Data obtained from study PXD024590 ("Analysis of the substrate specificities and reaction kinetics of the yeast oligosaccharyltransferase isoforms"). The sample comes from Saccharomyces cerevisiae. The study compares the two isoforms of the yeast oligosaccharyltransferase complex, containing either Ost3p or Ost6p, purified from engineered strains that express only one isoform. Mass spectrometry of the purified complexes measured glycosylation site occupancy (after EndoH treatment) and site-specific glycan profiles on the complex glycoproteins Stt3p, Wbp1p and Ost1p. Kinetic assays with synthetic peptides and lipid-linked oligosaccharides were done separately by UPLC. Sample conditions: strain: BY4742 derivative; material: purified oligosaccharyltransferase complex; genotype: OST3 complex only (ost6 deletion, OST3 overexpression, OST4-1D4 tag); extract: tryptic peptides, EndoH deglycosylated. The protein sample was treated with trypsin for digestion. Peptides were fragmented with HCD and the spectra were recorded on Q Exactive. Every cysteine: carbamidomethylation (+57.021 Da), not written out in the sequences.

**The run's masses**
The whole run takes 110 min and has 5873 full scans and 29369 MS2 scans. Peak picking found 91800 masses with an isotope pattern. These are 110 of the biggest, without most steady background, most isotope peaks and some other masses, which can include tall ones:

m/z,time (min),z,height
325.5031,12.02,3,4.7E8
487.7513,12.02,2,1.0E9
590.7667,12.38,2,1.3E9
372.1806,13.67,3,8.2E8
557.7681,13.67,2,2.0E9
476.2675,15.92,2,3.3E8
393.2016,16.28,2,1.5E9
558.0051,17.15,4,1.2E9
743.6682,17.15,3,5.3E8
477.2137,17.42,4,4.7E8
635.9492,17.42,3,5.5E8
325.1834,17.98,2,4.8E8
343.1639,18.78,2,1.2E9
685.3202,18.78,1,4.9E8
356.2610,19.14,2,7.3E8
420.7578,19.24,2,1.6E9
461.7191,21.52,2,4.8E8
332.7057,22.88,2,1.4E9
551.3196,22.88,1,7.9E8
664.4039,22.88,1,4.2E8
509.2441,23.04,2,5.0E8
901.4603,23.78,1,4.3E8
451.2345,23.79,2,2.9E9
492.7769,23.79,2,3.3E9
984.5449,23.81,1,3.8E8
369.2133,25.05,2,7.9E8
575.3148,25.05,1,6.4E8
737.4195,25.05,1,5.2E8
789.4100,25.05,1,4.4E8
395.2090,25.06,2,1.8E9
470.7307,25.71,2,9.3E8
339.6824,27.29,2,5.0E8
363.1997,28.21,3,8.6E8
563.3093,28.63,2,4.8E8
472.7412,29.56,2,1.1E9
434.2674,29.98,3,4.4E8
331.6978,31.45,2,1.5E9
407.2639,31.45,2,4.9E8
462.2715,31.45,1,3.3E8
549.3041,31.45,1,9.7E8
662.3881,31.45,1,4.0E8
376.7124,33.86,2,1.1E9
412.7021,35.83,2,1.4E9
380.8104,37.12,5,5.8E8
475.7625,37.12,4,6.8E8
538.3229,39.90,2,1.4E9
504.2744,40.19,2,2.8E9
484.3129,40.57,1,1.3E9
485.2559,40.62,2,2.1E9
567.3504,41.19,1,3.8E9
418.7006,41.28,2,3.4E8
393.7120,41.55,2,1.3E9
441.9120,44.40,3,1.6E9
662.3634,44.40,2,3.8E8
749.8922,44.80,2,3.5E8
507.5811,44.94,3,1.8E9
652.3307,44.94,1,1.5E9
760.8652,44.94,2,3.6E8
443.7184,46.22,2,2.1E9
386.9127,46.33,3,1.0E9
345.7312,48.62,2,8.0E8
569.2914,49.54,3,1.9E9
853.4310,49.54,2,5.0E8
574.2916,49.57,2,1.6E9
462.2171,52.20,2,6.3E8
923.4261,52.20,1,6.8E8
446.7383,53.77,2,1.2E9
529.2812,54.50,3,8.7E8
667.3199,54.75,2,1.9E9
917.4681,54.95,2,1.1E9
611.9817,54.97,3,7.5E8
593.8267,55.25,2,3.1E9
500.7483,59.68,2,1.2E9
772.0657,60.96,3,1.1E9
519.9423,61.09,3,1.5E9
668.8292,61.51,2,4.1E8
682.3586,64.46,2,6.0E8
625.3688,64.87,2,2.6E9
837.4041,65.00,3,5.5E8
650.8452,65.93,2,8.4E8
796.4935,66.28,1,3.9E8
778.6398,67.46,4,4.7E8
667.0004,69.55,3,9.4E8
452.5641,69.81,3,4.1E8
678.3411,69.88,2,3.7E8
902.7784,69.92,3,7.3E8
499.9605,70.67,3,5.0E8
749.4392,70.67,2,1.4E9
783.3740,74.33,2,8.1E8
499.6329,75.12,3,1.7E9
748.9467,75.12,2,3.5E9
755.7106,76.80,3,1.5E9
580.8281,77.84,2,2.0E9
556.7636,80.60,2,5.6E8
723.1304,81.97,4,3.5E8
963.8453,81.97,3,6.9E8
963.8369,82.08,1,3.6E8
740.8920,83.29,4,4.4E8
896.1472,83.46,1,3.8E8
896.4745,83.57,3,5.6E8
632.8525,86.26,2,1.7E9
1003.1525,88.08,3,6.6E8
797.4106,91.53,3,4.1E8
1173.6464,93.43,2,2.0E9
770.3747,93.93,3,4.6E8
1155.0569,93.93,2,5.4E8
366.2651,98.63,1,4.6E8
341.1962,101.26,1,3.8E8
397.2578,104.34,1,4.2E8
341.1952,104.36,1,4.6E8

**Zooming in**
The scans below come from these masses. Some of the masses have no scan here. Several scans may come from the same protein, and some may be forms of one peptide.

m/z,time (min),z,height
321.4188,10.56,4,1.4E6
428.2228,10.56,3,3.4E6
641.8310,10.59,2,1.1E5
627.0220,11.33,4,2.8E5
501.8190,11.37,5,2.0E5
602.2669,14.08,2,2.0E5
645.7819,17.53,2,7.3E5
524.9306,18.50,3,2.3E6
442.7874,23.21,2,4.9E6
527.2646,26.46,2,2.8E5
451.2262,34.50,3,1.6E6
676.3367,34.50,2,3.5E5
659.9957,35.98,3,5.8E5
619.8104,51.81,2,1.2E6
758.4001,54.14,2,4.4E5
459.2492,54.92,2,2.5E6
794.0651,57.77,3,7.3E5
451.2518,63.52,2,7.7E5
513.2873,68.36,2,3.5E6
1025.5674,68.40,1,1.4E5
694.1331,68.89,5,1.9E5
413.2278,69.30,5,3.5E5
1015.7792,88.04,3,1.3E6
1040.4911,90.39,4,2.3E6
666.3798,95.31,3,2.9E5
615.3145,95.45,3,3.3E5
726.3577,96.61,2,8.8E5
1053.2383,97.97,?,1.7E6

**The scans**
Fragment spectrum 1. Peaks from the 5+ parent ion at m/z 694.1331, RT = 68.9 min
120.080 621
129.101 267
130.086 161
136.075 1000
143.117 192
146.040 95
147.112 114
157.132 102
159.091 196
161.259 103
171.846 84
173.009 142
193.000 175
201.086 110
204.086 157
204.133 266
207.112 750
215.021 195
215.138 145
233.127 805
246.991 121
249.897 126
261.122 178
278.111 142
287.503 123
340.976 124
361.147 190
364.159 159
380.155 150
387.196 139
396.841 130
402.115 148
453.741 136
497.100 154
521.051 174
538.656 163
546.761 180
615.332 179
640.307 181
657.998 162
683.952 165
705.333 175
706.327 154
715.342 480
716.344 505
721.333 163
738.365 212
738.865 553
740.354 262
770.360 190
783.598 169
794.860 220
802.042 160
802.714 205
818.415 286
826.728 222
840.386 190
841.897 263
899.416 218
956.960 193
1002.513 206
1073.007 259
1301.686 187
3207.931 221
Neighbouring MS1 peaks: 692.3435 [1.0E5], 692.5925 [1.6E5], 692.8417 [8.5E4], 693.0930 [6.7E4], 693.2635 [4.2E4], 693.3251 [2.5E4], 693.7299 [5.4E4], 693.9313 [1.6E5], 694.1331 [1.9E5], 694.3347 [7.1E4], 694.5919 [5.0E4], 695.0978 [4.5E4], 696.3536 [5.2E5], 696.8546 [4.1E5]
Matches: unidentified

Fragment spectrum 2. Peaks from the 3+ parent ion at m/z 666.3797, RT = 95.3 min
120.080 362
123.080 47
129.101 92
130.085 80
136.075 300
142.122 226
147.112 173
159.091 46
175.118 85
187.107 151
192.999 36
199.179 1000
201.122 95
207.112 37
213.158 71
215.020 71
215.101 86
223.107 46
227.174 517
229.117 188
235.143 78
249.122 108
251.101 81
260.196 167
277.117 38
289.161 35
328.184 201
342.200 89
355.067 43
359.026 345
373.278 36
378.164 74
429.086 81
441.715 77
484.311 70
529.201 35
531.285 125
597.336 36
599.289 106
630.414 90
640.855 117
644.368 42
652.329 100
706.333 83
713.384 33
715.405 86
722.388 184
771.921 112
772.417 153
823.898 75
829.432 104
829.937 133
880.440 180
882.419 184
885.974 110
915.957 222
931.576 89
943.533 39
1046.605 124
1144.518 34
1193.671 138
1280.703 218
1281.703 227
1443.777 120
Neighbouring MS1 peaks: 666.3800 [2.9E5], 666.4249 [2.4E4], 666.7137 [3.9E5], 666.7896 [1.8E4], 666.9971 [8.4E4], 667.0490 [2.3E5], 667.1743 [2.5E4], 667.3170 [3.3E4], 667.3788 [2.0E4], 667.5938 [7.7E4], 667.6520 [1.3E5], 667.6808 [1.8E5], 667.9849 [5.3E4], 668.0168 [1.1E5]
Matches:
1) LLIDVYSFDSTLKEILK (firm)
Fragment ions:
a2: 199.179
b2: 227.174
imm. F: 120.080
imm. Y: 136.075
y11+i: 1281.703
y11: 1280.703
IDV internal: 328.184
ID internal: 229.117
y12^2: 722.388
y1: 147.112
y2: 260.196
y13^2+i: 772.417
DV-CO internal: 187.107
y10: 1193.671
y14^2+i: 829.937
y9: 1046.605
y12: 1443.777
y11^2: 640.855
y13^2: 771.921
y15^2: 885.974
y14^2: 829.432
ID-CO internal: 201.122
y1-H2O: 129.101
y5: 630.414
y8: 931.576
LID internal: 342.200
DV internal: 215.101
YS internal: 251.101
y1-NH3: 130.085
DVY internal: 378.164
y4-H2O: 484.311
YS-CO internal: 223.107
y10^2: 597.336
y3: 373.278
y12-H2O^2: 713.384

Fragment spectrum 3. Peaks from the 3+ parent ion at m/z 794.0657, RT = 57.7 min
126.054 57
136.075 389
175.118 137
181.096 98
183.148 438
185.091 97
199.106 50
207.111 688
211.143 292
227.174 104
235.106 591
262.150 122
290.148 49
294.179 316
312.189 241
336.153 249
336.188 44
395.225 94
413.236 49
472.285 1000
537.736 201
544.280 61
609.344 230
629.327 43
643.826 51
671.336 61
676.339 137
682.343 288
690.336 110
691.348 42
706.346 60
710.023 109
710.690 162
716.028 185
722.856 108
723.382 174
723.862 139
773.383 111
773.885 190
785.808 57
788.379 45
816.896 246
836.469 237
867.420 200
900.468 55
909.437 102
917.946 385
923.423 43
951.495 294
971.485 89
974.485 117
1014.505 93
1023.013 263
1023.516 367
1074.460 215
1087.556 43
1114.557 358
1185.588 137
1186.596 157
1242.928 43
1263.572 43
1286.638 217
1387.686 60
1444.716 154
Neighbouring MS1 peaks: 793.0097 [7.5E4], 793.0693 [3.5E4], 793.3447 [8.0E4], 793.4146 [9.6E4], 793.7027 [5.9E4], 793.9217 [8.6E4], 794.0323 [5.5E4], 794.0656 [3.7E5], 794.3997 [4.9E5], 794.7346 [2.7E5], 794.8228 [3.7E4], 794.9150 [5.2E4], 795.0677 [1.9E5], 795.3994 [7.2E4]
Matches:
1) AYTPLTTSTGTTAYDLNHPISR (firm)
Fragment ions:
y4: 472.285
a2: 207.111
b2: 235.106
PL-CO internal: 183.148
imm. Y: 136.075
y17^2: 917.946
y19^2+i: 1023.516
y9: 1114.557
TPL-H2O internal: 294.179
y8: 951.495
PL internal: 211.143
y19^3: 682.343
y19^2: 1023.013
b3: 336.153
y15^2: 816.896
TPL internal: 312.189
y7: 836.469
y5: 609.344
y11: 1286.638
y16^2: 867.420
y14^2+i: 773.885
y20^3: 716.028
y6: 723.382
y10+i: 1186.596
y13: 1444.716
y10: 1185.588
y1: 175.118
y2: 262.150
y18^2: 974.485
y14^2: 773.383
y13^2: 722.856
y17-NH3^2: 909.437
TP-H2O internal: 181.096
y19-NH3^2: 1014.505
y12: 1387.686
y11^2: 643.826
TP internal: 199.106
TPLT internal: 413.236
p-NH3^3: 788.379
b6-H2O: 629.327

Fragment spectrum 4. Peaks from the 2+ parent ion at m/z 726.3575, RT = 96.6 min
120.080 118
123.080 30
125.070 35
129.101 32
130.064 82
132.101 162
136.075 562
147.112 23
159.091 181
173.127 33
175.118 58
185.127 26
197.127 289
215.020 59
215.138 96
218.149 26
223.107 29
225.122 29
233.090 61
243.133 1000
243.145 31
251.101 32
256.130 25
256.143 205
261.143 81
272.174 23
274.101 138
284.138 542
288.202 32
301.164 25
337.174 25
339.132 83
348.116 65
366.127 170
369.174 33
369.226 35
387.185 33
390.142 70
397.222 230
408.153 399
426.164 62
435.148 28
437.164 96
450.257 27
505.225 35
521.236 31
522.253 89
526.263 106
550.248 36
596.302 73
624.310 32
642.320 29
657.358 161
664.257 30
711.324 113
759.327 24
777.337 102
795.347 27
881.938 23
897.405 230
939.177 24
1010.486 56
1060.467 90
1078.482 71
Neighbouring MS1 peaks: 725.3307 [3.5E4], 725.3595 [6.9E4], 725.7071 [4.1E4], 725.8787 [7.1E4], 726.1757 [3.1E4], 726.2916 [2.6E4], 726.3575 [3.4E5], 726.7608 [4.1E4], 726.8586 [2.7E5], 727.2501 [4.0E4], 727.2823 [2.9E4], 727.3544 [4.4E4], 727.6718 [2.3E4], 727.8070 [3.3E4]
Matches:
1) YSDALSGTPWIEL (firm)
Fragment ions:
y2-H2O: 243.133
imm. Y: 136.075
PW internal: 284.138
PWI internal: 397.222
PW-CO internal: 256.143
imm. W: 159.091
b3: 366.127
y1: 132.101
y5: 657.358
SDA internal: 274.101
PWIE internal: 526.263
b8-H2O: 777.337
b4: 437.164
b10-H2O: 1060.467
a5: 522.253
y2: 261.143
b10: 1078.482
b3-H2O: 348.116
b2-H2O: 233.090
b5: 550.248
SDAL internal: 387.185
b2: 251.101
a2: 223.107
b8: 795.347
AL internal: 185.127
GTP internal: 256.130

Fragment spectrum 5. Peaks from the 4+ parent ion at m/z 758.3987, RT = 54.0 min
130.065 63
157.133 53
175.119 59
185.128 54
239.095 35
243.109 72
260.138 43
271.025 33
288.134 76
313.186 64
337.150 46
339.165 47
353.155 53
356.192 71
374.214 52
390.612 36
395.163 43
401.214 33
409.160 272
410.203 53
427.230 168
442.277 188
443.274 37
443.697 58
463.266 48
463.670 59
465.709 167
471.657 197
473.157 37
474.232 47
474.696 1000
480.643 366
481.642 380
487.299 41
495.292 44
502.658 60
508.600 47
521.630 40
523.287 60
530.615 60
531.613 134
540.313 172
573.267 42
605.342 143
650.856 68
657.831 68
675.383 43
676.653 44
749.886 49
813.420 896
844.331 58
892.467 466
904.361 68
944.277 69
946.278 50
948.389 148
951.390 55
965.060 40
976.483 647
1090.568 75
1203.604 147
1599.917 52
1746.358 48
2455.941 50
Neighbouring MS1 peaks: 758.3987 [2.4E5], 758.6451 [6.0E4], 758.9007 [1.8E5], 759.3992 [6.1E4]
Matches: no peptide assigned

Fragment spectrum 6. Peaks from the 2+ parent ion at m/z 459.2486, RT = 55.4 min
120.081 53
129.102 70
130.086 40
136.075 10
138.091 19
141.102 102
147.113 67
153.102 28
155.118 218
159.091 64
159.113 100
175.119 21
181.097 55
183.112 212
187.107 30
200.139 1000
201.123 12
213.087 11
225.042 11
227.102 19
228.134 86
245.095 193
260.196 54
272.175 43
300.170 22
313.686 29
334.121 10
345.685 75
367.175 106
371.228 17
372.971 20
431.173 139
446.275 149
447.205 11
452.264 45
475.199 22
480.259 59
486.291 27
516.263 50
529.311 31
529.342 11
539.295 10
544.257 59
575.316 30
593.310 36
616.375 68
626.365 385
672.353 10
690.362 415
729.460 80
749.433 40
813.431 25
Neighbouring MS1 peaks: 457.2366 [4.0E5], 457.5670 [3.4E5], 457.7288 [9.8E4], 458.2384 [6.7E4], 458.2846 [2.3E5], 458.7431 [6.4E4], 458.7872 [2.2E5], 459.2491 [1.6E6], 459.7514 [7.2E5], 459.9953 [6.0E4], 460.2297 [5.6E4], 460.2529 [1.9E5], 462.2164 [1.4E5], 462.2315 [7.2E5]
Matches:
1) NIPM[+15.9949]WLK (firm)
Fragment ions:
a2: 200.139
y5: 690.362
y5-CH4SO: 626.365
PM[+15.9949] internal: 245.095
y3: 446.275
PM[+15.9949]W internal: 431.173
b2: 228.134
y5^2: 345.685
y1-H2O: 129.102
y1: 147.113
imm. W: 159.091
IPM[+15.9949]W internal: 544.257
y2: 260.196
WL-CO internal: 272.175
y1-NH3: 130.086
y4: 593.310
y4-CH4SO: 529.311
y5-CH4SO^2: 313.686
WL internal: 300.170
M[+15.9949]WL internal: 447.205
M[+15.9949]W internal: 334.121

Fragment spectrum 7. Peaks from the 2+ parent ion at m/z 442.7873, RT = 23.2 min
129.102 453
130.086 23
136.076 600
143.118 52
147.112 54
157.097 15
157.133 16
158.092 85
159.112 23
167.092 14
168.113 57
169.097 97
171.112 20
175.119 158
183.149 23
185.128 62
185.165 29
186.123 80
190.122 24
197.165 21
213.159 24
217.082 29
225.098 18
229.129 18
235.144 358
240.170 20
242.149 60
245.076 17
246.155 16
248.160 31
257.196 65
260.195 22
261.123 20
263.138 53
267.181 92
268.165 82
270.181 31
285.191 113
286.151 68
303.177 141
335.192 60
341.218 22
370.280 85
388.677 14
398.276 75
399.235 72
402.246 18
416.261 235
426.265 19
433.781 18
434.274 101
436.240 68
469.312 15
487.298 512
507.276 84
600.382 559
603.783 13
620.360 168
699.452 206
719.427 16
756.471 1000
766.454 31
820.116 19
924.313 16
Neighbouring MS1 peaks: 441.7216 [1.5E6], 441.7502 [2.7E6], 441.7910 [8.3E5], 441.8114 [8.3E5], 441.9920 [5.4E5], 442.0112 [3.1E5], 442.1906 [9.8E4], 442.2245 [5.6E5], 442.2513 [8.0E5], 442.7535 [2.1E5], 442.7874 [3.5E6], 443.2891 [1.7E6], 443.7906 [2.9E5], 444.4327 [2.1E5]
Matches:
1) KGVLALGAR (firm)
Fragment ions:
y8: 756.471
y6: 600.382
y5: 487.298
GV-CO internal: 129.102
y4: 416.261
y7: 699.452
y1: 175.119
y3: 303.177
b3: 285.191
p-NH3^2: 434.274
b2-NH3: 169.097
b3-H2O: 267.181
a4: 370.280
y1-NH3: 158.092
b3-NH3: 268.165
b2: 186.123
b4: 398.276
y4-NH3: 399.235
y3-NH3: 286.151
a3: 257.196
LA internal: 185.128
ALG internal: 242.149
b2-H2O: 168.113
LG-CO internal: 143.118
GVL internal: 270.181
VL-CO internal: 185.165
VL internal: 213.159
GVLA internal: 341.218
LG internal: 171.112
y2-NH3: 229.129
p-H2O^2: 433.781
LA-CO internal: 157.133
y2: 246.155
GV internal: 157.097
b5: 469.312
Probably mixed in: YVIATSTK [z=2] - y1 147.112, y2 248.160, b2 263.138, y3 335.192, y4 436.240, y5 507.276, y6 620.360, y7 719.427

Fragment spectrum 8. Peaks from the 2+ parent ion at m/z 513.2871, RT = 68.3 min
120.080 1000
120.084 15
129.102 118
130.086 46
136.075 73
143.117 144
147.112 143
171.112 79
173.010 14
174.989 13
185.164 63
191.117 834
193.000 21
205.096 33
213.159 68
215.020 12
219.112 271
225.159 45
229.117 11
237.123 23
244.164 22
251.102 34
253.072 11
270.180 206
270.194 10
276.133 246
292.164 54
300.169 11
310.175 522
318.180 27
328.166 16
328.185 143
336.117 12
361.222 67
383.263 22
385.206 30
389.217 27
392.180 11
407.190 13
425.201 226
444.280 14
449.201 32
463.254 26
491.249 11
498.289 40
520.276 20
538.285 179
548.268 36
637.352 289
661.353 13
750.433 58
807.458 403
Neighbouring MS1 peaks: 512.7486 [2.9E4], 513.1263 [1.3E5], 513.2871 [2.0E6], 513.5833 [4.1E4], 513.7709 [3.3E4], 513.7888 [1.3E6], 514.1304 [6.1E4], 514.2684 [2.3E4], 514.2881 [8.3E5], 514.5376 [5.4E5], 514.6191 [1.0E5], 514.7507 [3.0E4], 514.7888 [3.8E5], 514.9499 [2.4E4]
Matches:
1) AFGIVIDYK (firm)
Fragment ions:
imm. F: 120.080
a2: 191.117
y2: 310.175
y7: 807.458
y5: 637.352
b2: 219.112
b3: 276.133
y3: 425.201
GIV internal: 270.180
y4: 538.285
GI-CO internal: 143.117
VID internal: 328.185
y1: 147.112
y1-H2O: 129.102
GI internal: 171.112
imm. Y: 136.075
IV internal: 213.159
a4: 361.222
IV-CO internal: 185.164
y6: 750.433
y2-H2O: 292.164
y1-NH3: 130.086
FG internal: 205.096
b4: 389.217
FGI internal: 318.180
GIVI internal: 383.263
y4-H2O: 520.276
y3-H2O: 407.190
VIDY internal: 491.249
ID internal: 229.117
IDY internal: 392.180

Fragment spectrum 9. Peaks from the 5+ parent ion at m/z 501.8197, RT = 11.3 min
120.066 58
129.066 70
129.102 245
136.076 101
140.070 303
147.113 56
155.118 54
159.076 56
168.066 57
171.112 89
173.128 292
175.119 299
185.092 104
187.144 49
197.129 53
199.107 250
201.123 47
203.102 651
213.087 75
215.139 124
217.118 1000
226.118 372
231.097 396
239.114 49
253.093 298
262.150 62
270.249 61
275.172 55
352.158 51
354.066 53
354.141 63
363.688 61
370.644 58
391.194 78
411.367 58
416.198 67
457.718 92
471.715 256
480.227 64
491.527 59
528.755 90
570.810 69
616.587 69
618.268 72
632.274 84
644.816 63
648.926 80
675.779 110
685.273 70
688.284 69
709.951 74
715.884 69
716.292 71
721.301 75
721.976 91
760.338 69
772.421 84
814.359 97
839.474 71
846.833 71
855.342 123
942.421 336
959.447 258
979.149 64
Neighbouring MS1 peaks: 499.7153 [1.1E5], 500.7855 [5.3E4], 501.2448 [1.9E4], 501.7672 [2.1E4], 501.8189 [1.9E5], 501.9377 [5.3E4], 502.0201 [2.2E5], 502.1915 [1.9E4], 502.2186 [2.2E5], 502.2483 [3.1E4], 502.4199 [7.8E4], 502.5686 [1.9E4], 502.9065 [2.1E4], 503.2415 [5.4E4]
Matches:
1) TEITVDHTEEDSHNHQNNNDR (good)
Fragment ions:
a2: 203.102
b2: 231.097
y1: 175.119
y14^2: 855.342
y11^2: 675.779
y5: 632.274
y18^3: 721.301
b2-H2O: 213.087
y10^2: 618.268
y14-NH3^2: 846.833
y6: 760.338
DHT internal: 354.141

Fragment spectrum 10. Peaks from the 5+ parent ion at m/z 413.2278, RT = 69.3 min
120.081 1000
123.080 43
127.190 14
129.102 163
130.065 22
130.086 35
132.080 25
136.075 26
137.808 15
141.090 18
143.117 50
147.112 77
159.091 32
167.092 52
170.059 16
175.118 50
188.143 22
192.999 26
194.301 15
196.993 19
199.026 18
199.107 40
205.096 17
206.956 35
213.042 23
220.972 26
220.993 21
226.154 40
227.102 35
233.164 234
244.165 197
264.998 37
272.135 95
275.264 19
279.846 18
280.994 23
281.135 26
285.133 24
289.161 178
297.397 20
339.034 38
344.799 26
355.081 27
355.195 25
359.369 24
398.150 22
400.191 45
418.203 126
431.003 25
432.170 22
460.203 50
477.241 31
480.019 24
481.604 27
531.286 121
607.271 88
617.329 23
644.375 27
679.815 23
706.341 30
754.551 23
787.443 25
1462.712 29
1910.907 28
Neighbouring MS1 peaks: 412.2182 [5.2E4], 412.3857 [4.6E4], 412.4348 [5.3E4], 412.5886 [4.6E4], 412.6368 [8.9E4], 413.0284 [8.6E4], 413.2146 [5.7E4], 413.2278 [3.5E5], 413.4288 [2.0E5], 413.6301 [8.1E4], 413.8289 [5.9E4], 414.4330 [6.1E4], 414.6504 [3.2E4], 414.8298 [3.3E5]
Matches: unassigned

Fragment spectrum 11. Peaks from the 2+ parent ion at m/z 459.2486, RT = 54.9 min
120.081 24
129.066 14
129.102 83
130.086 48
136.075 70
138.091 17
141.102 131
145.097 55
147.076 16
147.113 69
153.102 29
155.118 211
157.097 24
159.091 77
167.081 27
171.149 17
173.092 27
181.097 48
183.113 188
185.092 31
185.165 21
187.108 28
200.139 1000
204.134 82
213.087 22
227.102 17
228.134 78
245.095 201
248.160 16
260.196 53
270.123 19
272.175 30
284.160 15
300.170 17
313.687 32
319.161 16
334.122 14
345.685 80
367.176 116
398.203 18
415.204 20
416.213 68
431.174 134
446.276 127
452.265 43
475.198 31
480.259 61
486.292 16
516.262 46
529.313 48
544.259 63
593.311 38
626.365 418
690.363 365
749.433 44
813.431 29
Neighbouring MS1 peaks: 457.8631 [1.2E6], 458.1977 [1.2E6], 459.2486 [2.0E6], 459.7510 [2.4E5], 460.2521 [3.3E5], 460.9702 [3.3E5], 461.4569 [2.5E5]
Same precursor as scan 6. Shared peaks include that scan's b2, y1, y2, y3, y4, y5 and y5^2.
Matches:
1) NIPM[+15.9949]WLK (firm)
Fragment ions:
a2: 200.139
y5-CH4SO: 626.365
y5: 690.363
PM[+15.9949] internal: 245.095
PM[+15.9949]W internal: 431.174
y3: 446.276
y1-H2O: 129.102
y5^2: 345.685
b2: 228.134
imm. W: 159.091
y1: 147.113
IPM[+15.9949]W internal: 544.259
y2: 260.196
y4-CH4SO: 529.313
y1-NH3: 130.086
y4: 593.311
y5-CH4SO^2: 313.687
WL-CO internal: 272.175
WL internal: 300.170
M[+15.9949]W internal: 334.122

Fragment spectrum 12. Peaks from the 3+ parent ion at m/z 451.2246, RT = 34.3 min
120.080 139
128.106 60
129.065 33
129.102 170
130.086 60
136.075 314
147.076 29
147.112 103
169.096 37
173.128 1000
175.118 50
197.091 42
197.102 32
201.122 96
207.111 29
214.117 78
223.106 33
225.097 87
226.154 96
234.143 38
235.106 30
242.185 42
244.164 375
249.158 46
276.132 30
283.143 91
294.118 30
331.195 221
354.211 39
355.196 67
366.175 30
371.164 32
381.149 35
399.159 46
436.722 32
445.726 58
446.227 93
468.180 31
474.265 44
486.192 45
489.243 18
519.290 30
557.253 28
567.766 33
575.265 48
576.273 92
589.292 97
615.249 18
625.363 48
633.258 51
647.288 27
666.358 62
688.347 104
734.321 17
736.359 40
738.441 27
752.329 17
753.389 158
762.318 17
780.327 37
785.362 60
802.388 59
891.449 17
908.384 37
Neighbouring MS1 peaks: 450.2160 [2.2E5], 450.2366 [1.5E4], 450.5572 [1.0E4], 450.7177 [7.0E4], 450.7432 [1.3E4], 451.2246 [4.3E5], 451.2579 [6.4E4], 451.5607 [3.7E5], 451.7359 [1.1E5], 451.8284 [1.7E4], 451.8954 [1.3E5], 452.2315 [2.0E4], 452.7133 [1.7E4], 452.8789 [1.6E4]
Matches:
1) SLSSSHSFFQPK (firm)
Fragment ions:
a2: 173.128
y2: 244.164
y1-H2O: 129.102
y6: 753.389
imm. F: 120.080
y1: 147.112
b2: 201.122
y2-H2O: 226.154
y10^2: 576.273
SH internal: 225.097
y3-NH3: 355.196
y5: 666.358
y1-NH3: 130.086
y7^2: 445.726
SSSH internal: 399.159
y6-NH3: 736.359
y3-H2O: 354.211
y10-NH3^2: 567.766
SH-CO internal: 197.102
y7-H2O^2: 436.722
y4: 519.290
FQ internal: 276.132
SF internal: 235.106
SF-CO internal: 207.111
y8^2: 489.243

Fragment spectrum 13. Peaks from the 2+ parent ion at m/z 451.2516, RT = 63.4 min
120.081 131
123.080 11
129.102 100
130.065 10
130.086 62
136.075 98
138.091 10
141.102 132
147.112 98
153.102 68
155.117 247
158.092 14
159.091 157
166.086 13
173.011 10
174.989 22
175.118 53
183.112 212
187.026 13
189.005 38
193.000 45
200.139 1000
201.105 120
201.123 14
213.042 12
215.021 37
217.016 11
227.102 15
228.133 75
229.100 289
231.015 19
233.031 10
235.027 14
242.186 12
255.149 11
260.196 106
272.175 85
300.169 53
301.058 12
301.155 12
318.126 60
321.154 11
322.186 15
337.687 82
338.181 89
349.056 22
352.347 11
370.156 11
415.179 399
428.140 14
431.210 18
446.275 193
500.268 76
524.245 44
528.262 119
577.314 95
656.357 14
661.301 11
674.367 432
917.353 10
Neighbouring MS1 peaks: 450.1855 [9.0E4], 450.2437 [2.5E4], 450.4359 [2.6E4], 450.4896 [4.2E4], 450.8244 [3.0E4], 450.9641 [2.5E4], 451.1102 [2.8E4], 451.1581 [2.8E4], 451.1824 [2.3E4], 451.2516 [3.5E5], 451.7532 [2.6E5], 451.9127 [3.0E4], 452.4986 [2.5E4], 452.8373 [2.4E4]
Relative to scan 6, the neutral mass is about 15.99 Da lighter. Shared peaks include that scan's b2, y1, y2 and y3. Shifted by that mass, divided by the ion's charge: that scan's y4 to 577.314, y5 to 674.367, y5^2 to 337.687.
Matches:
1) NIPMWLK (firm)
Fragment ions:
a2: 200.139
y5: 674.367
PMW internal: 415.179
PM internal: 229.100
y3: 446.275
imm. W: 159.091
PM-CO internal: 201.105
IPMW internal: 528.262
y2: 260.196
y1-H2O: 129.102
y1: 147.112
y4: 577.314
WL-CO internal: 272.175
y5^2: 337.687
b2: 228.133
y1-NH3: 130.086
MW internal: 318.126
WL internal: 300.169
MWL internal: 431.210
y2-H2O: 242.186

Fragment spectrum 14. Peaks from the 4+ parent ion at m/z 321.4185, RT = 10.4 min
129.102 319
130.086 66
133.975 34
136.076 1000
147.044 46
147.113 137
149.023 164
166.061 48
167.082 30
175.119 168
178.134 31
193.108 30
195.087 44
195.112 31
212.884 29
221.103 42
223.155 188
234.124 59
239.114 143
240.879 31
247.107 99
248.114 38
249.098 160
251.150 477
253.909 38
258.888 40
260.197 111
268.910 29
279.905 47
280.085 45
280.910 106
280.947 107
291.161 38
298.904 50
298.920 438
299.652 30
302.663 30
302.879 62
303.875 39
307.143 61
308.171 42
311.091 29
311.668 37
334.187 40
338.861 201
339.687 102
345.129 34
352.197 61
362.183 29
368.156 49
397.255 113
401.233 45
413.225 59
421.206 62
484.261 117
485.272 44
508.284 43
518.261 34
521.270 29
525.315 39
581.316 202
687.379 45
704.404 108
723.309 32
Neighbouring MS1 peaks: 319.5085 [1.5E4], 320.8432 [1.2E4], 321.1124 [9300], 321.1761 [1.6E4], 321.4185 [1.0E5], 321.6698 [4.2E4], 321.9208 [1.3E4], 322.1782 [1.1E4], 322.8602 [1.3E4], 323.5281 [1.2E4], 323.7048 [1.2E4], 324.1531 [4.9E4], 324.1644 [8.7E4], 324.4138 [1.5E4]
Matches:
1) KYEPSPPATHR (good)
Fragment ions:
imm. Y: 136.076
y5: 581.316
y1: 175.119
y4: 484.261
y6^2: 339.687
b3: 421.206
y3: 413.225
y4-NH3^2: 234.124
y5^2: 291.161
b4: 518.261

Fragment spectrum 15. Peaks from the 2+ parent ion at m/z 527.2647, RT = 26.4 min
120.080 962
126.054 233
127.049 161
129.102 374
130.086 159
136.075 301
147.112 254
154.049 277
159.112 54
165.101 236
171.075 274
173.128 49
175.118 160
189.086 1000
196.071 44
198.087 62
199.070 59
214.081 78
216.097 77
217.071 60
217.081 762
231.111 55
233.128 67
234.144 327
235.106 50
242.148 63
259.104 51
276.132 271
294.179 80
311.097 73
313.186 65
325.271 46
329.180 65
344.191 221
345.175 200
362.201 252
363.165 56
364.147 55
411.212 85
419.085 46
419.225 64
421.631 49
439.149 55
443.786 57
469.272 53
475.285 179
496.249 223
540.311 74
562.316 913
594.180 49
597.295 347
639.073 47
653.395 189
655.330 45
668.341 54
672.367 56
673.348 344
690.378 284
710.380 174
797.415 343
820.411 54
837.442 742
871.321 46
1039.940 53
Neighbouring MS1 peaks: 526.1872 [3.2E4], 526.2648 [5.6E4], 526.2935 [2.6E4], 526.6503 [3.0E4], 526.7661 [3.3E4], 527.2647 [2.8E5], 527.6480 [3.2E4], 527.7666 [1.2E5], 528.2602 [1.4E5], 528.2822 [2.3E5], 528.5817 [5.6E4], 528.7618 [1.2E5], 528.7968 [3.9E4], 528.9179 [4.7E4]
Matches:
1) SEFQSLQSK (firm)
Fragment ions:
a2: 189.086
imm. F: 120.080
y5: 562.316
b2: 217.081
y7: 837.442
y1-H2O: 129.102
y6-NH3: 673.348
y2: 234.144
y6: 690.378
FQ internal: 276.132
y1: 147.112
y3: 362.201
y3-H2O: 344.191
y3-NH3: 345.175
y4: 475.285
y1-NH3: 130.086
QS internal: 216.097
QSL internal: 329.180
y7^2: 419.225
LQ internal: 242.148
QS-H2O internal: 198.087
b2-H2O: 199.070
y6-H2O: 672.367
FQS internal: 363.165
b3: 364.147
y7-NH3: 820.411

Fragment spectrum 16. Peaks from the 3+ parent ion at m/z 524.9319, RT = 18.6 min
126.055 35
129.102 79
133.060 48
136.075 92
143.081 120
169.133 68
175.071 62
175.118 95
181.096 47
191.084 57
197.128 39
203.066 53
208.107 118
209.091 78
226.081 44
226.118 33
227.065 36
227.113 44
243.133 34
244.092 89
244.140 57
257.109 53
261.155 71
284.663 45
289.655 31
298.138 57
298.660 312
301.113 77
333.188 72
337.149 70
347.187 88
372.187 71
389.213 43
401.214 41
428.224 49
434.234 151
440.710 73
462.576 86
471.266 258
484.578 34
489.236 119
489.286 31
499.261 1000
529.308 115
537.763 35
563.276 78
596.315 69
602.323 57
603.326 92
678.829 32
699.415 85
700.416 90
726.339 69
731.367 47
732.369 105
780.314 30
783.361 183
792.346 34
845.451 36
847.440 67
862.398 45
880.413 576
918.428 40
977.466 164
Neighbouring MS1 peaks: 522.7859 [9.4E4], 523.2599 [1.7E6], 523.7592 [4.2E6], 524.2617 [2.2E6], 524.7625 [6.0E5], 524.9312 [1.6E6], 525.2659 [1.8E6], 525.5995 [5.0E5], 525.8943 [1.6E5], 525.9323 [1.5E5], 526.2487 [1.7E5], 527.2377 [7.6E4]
Matches:
1) SRPSAPPPGYETASR (firm)
Fragment ions:
b5: 499.261
y8: 880.413
b6^2: 298.660
a5: 471.266
y7: 783.361
y9: 977.466
y4: 434.234
y9^2: 489.236
y1: 175.118
imm. Y: 136.075
b7^2: 347.187
y5: 563.276
y8^2: 440.710
y3: 333.188
b6: 596.315
y6: 726.339
b9: 847.440
b2: 244.140
b4: 428.224
y8-H2O: 862.398
b2-NH3: 227.113
y10^2: 537.763
b6-H2O^2: 289.655

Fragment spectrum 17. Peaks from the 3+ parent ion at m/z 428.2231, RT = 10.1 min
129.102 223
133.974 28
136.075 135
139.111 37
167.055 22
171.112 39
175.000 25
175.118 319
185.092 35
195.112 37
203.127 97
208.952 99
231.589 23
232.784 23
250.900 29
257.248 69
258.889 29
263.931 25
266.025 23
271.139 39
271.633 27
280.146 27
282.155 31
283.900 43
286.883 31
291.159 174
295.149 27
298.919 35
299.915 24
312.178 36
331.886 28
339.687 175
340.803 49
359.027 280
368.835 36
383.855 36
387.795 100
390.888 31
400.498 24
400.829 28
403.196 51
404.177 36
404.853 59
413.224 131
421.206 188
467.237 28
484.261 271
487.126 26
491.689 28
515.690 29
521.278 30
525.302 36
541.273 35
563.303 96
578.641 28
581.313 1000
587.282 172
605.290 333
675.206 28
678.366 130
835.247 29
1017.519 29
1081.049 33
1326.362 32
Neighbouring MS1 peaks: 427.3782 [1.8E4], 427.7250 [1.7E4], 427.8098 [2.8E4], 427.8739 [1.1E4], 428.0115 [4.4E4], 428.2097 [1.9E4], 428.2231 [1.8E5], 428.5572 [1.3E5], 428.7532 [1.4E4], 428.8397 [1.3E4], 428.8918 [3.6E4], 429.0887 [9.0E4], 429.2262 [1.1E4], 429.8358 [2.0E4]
Same neutral mass as scan 14, at another charge and at about the same time. The peaks in common include scan 14's b3, y1, y3, y4, y5, y5^2 and y6^2.
Matches:
1) KYEPSPPATHR (firm)
Fragment ions:
y5: 581.313
b5: 605.290
y1: 175.118
y4: 484.261
b3: 421.206
y6^2: 339.687
y5^2: 291.159
b5-H2O: 587.282
imm. Y: 136.075
y3: 413.224
y6: 678.366
y5-H2O: 563.303
b3-H2O: 403.196
PP internal: 195.112
y2: 312.178
b3-NH3: 404.177
PS internal: 185.092
y5-H2O^2: 282.155
y4-NH3: 467.237
y2-NH3: 295.149

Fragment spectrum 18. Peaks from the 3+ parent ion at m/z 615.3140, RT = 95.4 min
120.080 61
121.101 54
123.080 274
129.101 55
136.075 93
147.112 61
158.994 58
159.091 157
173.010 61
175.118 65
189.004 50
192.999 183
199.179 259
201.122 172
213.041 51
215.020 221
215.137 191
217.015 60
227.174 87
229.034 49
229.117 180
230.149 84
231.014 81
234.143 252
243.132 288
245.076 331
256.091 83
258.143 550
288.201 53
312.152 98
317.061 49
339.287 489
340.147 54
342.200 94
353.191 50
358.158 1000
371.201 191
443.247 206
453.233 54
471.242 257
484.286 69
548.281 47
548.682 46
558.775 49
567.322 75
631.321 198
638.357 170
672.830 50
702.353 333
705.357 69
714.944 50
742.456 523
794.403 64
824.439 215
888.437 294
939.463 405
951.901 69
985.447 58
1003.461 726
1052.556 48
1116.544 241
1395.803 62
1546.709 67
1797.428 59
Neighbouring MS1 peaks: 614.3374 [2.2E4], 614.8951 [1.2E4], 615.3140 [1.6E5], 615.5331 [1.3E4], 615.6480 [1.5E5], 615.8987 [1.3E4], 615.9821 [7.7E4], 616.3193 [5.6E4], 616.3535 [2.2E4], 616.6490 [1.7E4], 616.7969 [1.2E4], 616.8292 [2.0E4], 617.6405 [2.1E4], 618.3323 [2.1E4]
Matches:
1) SGIIEDLIDWAM[+15.9949]LHSK (firm)
Fragment ions:
IED internal: 358.158
y8: 1003.461
b3: 258.143
y8-CH4SO: 939.463
y6: 702.353
y7: 888.437
IIED internal: 471.242
y2: 234.143
y9: 1116.544
y7-CH4SO: 824.439
y5: 631.321
y3: 371.201
y6-CH4SO: 638.357
imm. W: 159.091
DLI internal: 342.200
a3: 230.149
y5-CH4SO: 567.322
y4: 484.286
y1: 147.112
y8-H2O: 985.447
y1-H2O: 129.101
IED-H2O internal: 340.147
y3-H2O: 353.191
y11^2: 672.830
y9^2: 558.775

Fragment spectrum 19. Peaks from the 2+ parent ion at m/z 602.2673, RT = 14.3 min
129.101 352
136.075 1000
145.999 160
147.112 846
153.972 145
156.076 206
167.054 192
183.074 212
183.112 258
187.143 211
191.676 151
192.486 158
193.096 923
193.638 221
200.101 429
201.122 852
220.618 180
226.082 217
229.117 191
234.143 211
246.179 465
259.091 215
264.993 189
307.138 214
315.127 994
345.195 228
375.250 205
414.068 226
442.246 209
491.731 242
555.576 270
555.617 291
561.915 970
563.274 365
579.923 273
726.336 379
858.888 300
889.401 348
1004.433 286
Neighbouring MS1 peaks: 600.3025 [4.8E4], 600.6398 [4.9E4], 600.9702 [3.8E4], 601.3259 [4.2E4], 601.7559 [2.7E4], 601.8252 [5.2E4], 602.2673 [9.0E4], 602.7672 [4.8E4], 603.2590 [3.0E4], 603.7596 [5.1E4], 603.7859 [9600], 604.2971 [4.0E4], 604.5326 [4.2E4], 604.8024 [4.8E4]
Matches:
1) AQDYYGNSASK (firm)
Fragment ions:
imm. Y: 136.075
b3: 315.127
y1: 147.112
b2: 200.101
y7: 726.336
y6: 563.274
y1-H2O: 129.101
y8: 889.401
y9: 1004.433
b2-NH3: 183.074
y2: 234.143

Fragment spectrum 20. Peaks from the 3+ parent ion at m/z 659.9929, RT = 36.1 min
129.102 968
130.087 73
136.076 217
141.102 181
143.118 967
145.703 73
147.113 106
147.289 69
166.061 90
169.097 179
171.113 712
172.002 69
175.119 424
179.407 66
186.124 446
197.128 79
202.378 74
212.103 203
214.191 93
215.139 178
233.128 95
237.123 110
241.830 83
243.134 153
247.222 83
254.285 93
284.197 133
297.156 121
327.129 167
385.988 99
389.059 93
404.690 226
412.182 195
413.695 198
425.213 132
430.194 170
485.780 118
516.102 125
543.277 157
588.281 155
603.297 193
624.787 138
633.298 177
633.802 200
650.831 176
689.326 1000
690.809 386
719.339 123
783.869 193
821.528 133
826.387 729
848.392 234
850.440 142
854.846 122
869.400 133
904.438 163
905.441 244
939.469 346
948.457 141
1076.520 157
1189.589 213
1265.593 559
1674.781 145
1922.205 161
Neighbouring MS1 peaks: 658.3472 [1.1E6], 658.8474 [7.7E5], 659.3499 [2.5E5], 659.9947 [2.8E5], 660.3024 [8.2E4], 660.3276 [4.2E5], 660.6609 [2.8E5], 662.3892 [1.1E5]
Matches:
1) AVIEGKDPNDIHTYSYR (firm)
Fragment ions:
y5: 689.326
a2: 143.118
y6: 826.387
b2: 171.113
y10: 1265.593
GK internal: 186.124
y1: 175.119
y11^2: 690.809
y7: 939.469
y6-H2O^2: 404.690
imm. Y: 136.076
PN internal: 212.103
y10^2+i: 633.802
y6^2: 413.695
IE-CO internal: 215.139
y10^2: 633.298
EGKD internal: 430.194
DPN internal: 327.129
y15^2: 904.438
y4: 588.281
IE internal: 243.134
y10-NH3^2: 624.787
b3: 284.197
y3: 425.213

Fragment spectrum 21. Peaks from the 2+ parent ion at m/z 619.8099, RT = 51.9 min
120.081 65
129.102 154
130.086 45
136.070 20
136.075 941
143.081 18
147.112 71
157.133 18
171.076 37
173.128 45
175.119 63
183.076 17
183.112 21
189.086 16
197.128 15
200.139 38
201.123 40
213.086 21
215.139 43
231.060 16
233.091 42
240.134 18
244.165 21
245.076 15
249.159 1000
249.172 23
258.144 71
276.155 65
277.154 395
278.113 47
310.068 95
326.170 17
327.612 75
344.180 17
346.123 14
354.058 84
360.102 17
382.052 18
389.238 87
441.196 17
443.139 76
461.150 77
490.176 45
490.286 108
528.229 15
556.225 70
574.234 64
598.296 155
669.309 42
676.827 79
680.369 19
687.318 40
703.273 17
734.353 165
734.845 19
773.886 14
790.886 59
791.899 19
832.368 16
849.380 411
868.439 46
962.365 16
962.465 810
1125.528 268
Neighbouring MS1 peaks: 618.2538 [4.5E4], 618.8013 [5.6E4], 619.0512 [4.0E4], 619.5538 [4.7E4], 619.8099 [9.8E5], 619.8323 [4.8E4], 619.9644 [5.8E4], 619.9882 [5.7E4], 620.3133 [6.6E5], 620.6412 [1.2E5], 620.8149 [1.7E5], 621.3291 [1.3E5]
Matches:
1) IYLDDETLEK (firm)
Fragment ions:
a2: 249.159
imm. Y: 136.075
y8: 962.465
y7: 849.380
b2: 277.154
y9: 1125.528
y6: 734.353
y1-H2O: 129.102
y4: 490.286
y3: 389.238
DDET internal: 461.150
y1: 147.112
y2-H2O: 258.144
y2: 276.155
y1-NH3: 130.086
TL internal: 215.139
DDE internal: 360.102
ETL-H2O internal: 326.170
ETL internal: 344.180
b7-H2O: 832.368
DD internal: 231.060
DE internal: 245.076
TL-H2O internal: 197.128
DET internal: 346.123

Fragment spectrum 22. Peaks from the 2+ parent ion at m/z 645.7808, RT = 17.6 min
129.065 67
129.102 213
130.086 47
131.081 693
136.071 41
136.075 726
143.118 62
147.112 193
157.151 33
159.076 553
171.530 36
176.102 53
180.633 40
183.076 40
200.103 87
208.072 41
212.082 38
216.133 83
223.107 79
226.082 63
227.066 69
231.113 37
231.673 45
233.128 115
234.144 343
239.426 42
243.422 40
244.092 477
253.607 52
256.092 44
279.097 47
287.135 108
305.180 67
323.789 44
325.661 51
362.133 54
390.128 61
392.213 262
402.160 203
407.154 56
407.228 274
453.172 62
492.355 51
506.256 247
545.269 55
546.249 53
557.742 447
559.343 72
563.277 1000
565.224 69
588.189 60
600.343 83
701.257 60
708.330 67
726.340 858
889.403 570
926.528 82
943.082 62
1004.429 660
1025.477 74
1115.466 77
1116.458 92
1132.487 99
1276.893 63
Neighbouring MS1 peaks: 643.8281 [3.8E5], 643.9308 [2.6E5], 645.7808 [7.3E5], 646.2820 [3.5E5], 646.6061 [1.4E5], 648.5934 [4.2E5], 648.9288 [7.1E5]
Compared with scan 19, the neutral mass is about 87.03 Da heavier. Recurring here: that scan's y1, y2, y6, y7, y8 and y9. Shifted by that mass: that scan's b2 to 287.135 (b3 here), b3 to 402.160 (b4 here).
Matches:
1) SAQDYYGNSASK (firm)
Fragment ions:
y6: 563.277
y7: 726.340
imm. Y: 136.075
a2: 131.081
y9: 1004.429
y8: 889.403
b2: 159.076
QD internal: 244.092
y10-H2O^2: 557.742
y2: 234.144
y4: 392.213
y5: 506.256
y1-H2O: 129.102
b4: 402.160
y1: 147.112
b3: 287.135
y10: 1132.487
AQ internal: 200.103
y2-H2O: 216.133
y10-NH3: 1115.466
b5: 565.224
y3: 305.180
y7-H2O: 708.330
QDY internal: 407.154
y6-H2O: 545.269
y6-NH3: 546.249
DY internal: 279.097
y1-NH3: 130.086

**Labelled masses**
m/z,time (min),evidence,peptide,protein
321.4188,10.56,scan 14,KYEPSPPATHR,CPR4
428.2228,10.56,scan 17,KYEPSPPATHR,CPR4
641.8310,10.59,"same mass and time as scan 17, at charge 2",KYEPSPPATHR,CPR4
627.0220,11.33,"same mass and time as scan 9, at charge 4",TEITVDHTEEDSHNHQNNNDR,SMF1
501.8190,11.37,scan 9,TEITVDHTEEDSHNHQNNNDR,SMF1
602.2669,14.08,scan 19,AQDYYGNSASK,YDL012C
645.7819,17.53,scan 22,SAQDYYGNSASK,YDL012C
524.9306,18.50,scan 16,SRPSAPPPGYETASR,YDL012C
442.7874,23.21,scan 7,KGVLALGAR,VTS1
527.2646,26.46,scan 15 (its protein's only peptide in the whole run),SEFQSLQSK,YIP3 (rests on one peptide)
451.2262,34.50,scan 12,SLSSSHSFFQPK,VTS1
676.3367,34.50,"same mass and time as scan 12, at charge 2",SLSSSHSFFQPK,VTS1
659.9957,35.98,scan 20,AVIEGKDPNDIHTYSYR,CPR4
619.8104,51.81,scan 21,IYLDDETLEK,VTS1
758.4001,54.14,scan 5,not assigned,-
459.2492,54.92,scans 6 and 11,NIPM[+15.9949]WLK,VTS1
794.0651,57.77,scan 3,AYTPLTTSTGTTAYDLNHPISR,CPR4
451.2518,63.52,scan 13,NIPMWLK,VTS1
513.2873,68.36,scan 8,AFGIVIDYK,VTS1
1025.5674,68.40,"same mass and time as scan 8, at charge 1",AFGIVIDYK,VTS1
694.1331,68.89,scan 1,not assigned,-
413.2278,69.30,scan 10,not assigned,-
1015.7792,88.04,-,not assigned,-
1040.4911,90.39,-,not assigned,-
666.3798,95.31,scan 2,LLIDVYSFDSTLKEILK,PHO86
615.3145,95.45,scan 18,SGIIEDLIDWAM[+15.9949]LHSK,PHO86
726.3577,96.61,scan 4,YSDALSGTPWIEL,VTS1
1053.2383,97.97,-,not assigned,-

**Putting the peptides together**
- Scans 2 and 18: 2 peptides of Inorganic phosphate transporter PHO86 (PHO86, P46956). These scans cover residues 225-240 and 254-270 of its 311 residues.
- Scans 3, 14, 17 and 20: 3 peptides of Peptidyl-prolyl cis-trans isomerase CPR4 (CPR4, P25334). These scans cover residues 38-48, 93-109 and 267-288 of its 318 residues.
- Scans 4, 6, 7, 8, 11, 12, 13 and 21: 6 peptides of RNA-binding protein VTS1 (VTS1, Q08831). These scans cover residues 351-362, 455-461, 468-499 and 505-513 of its 523 residues.
- Scans 16, 19 and 22: 3 peptides of Lipid-anchored protein YDL012C (YDL012C, Q12489). These scans cover residues 2-13 and 17-31 of its 107 residues.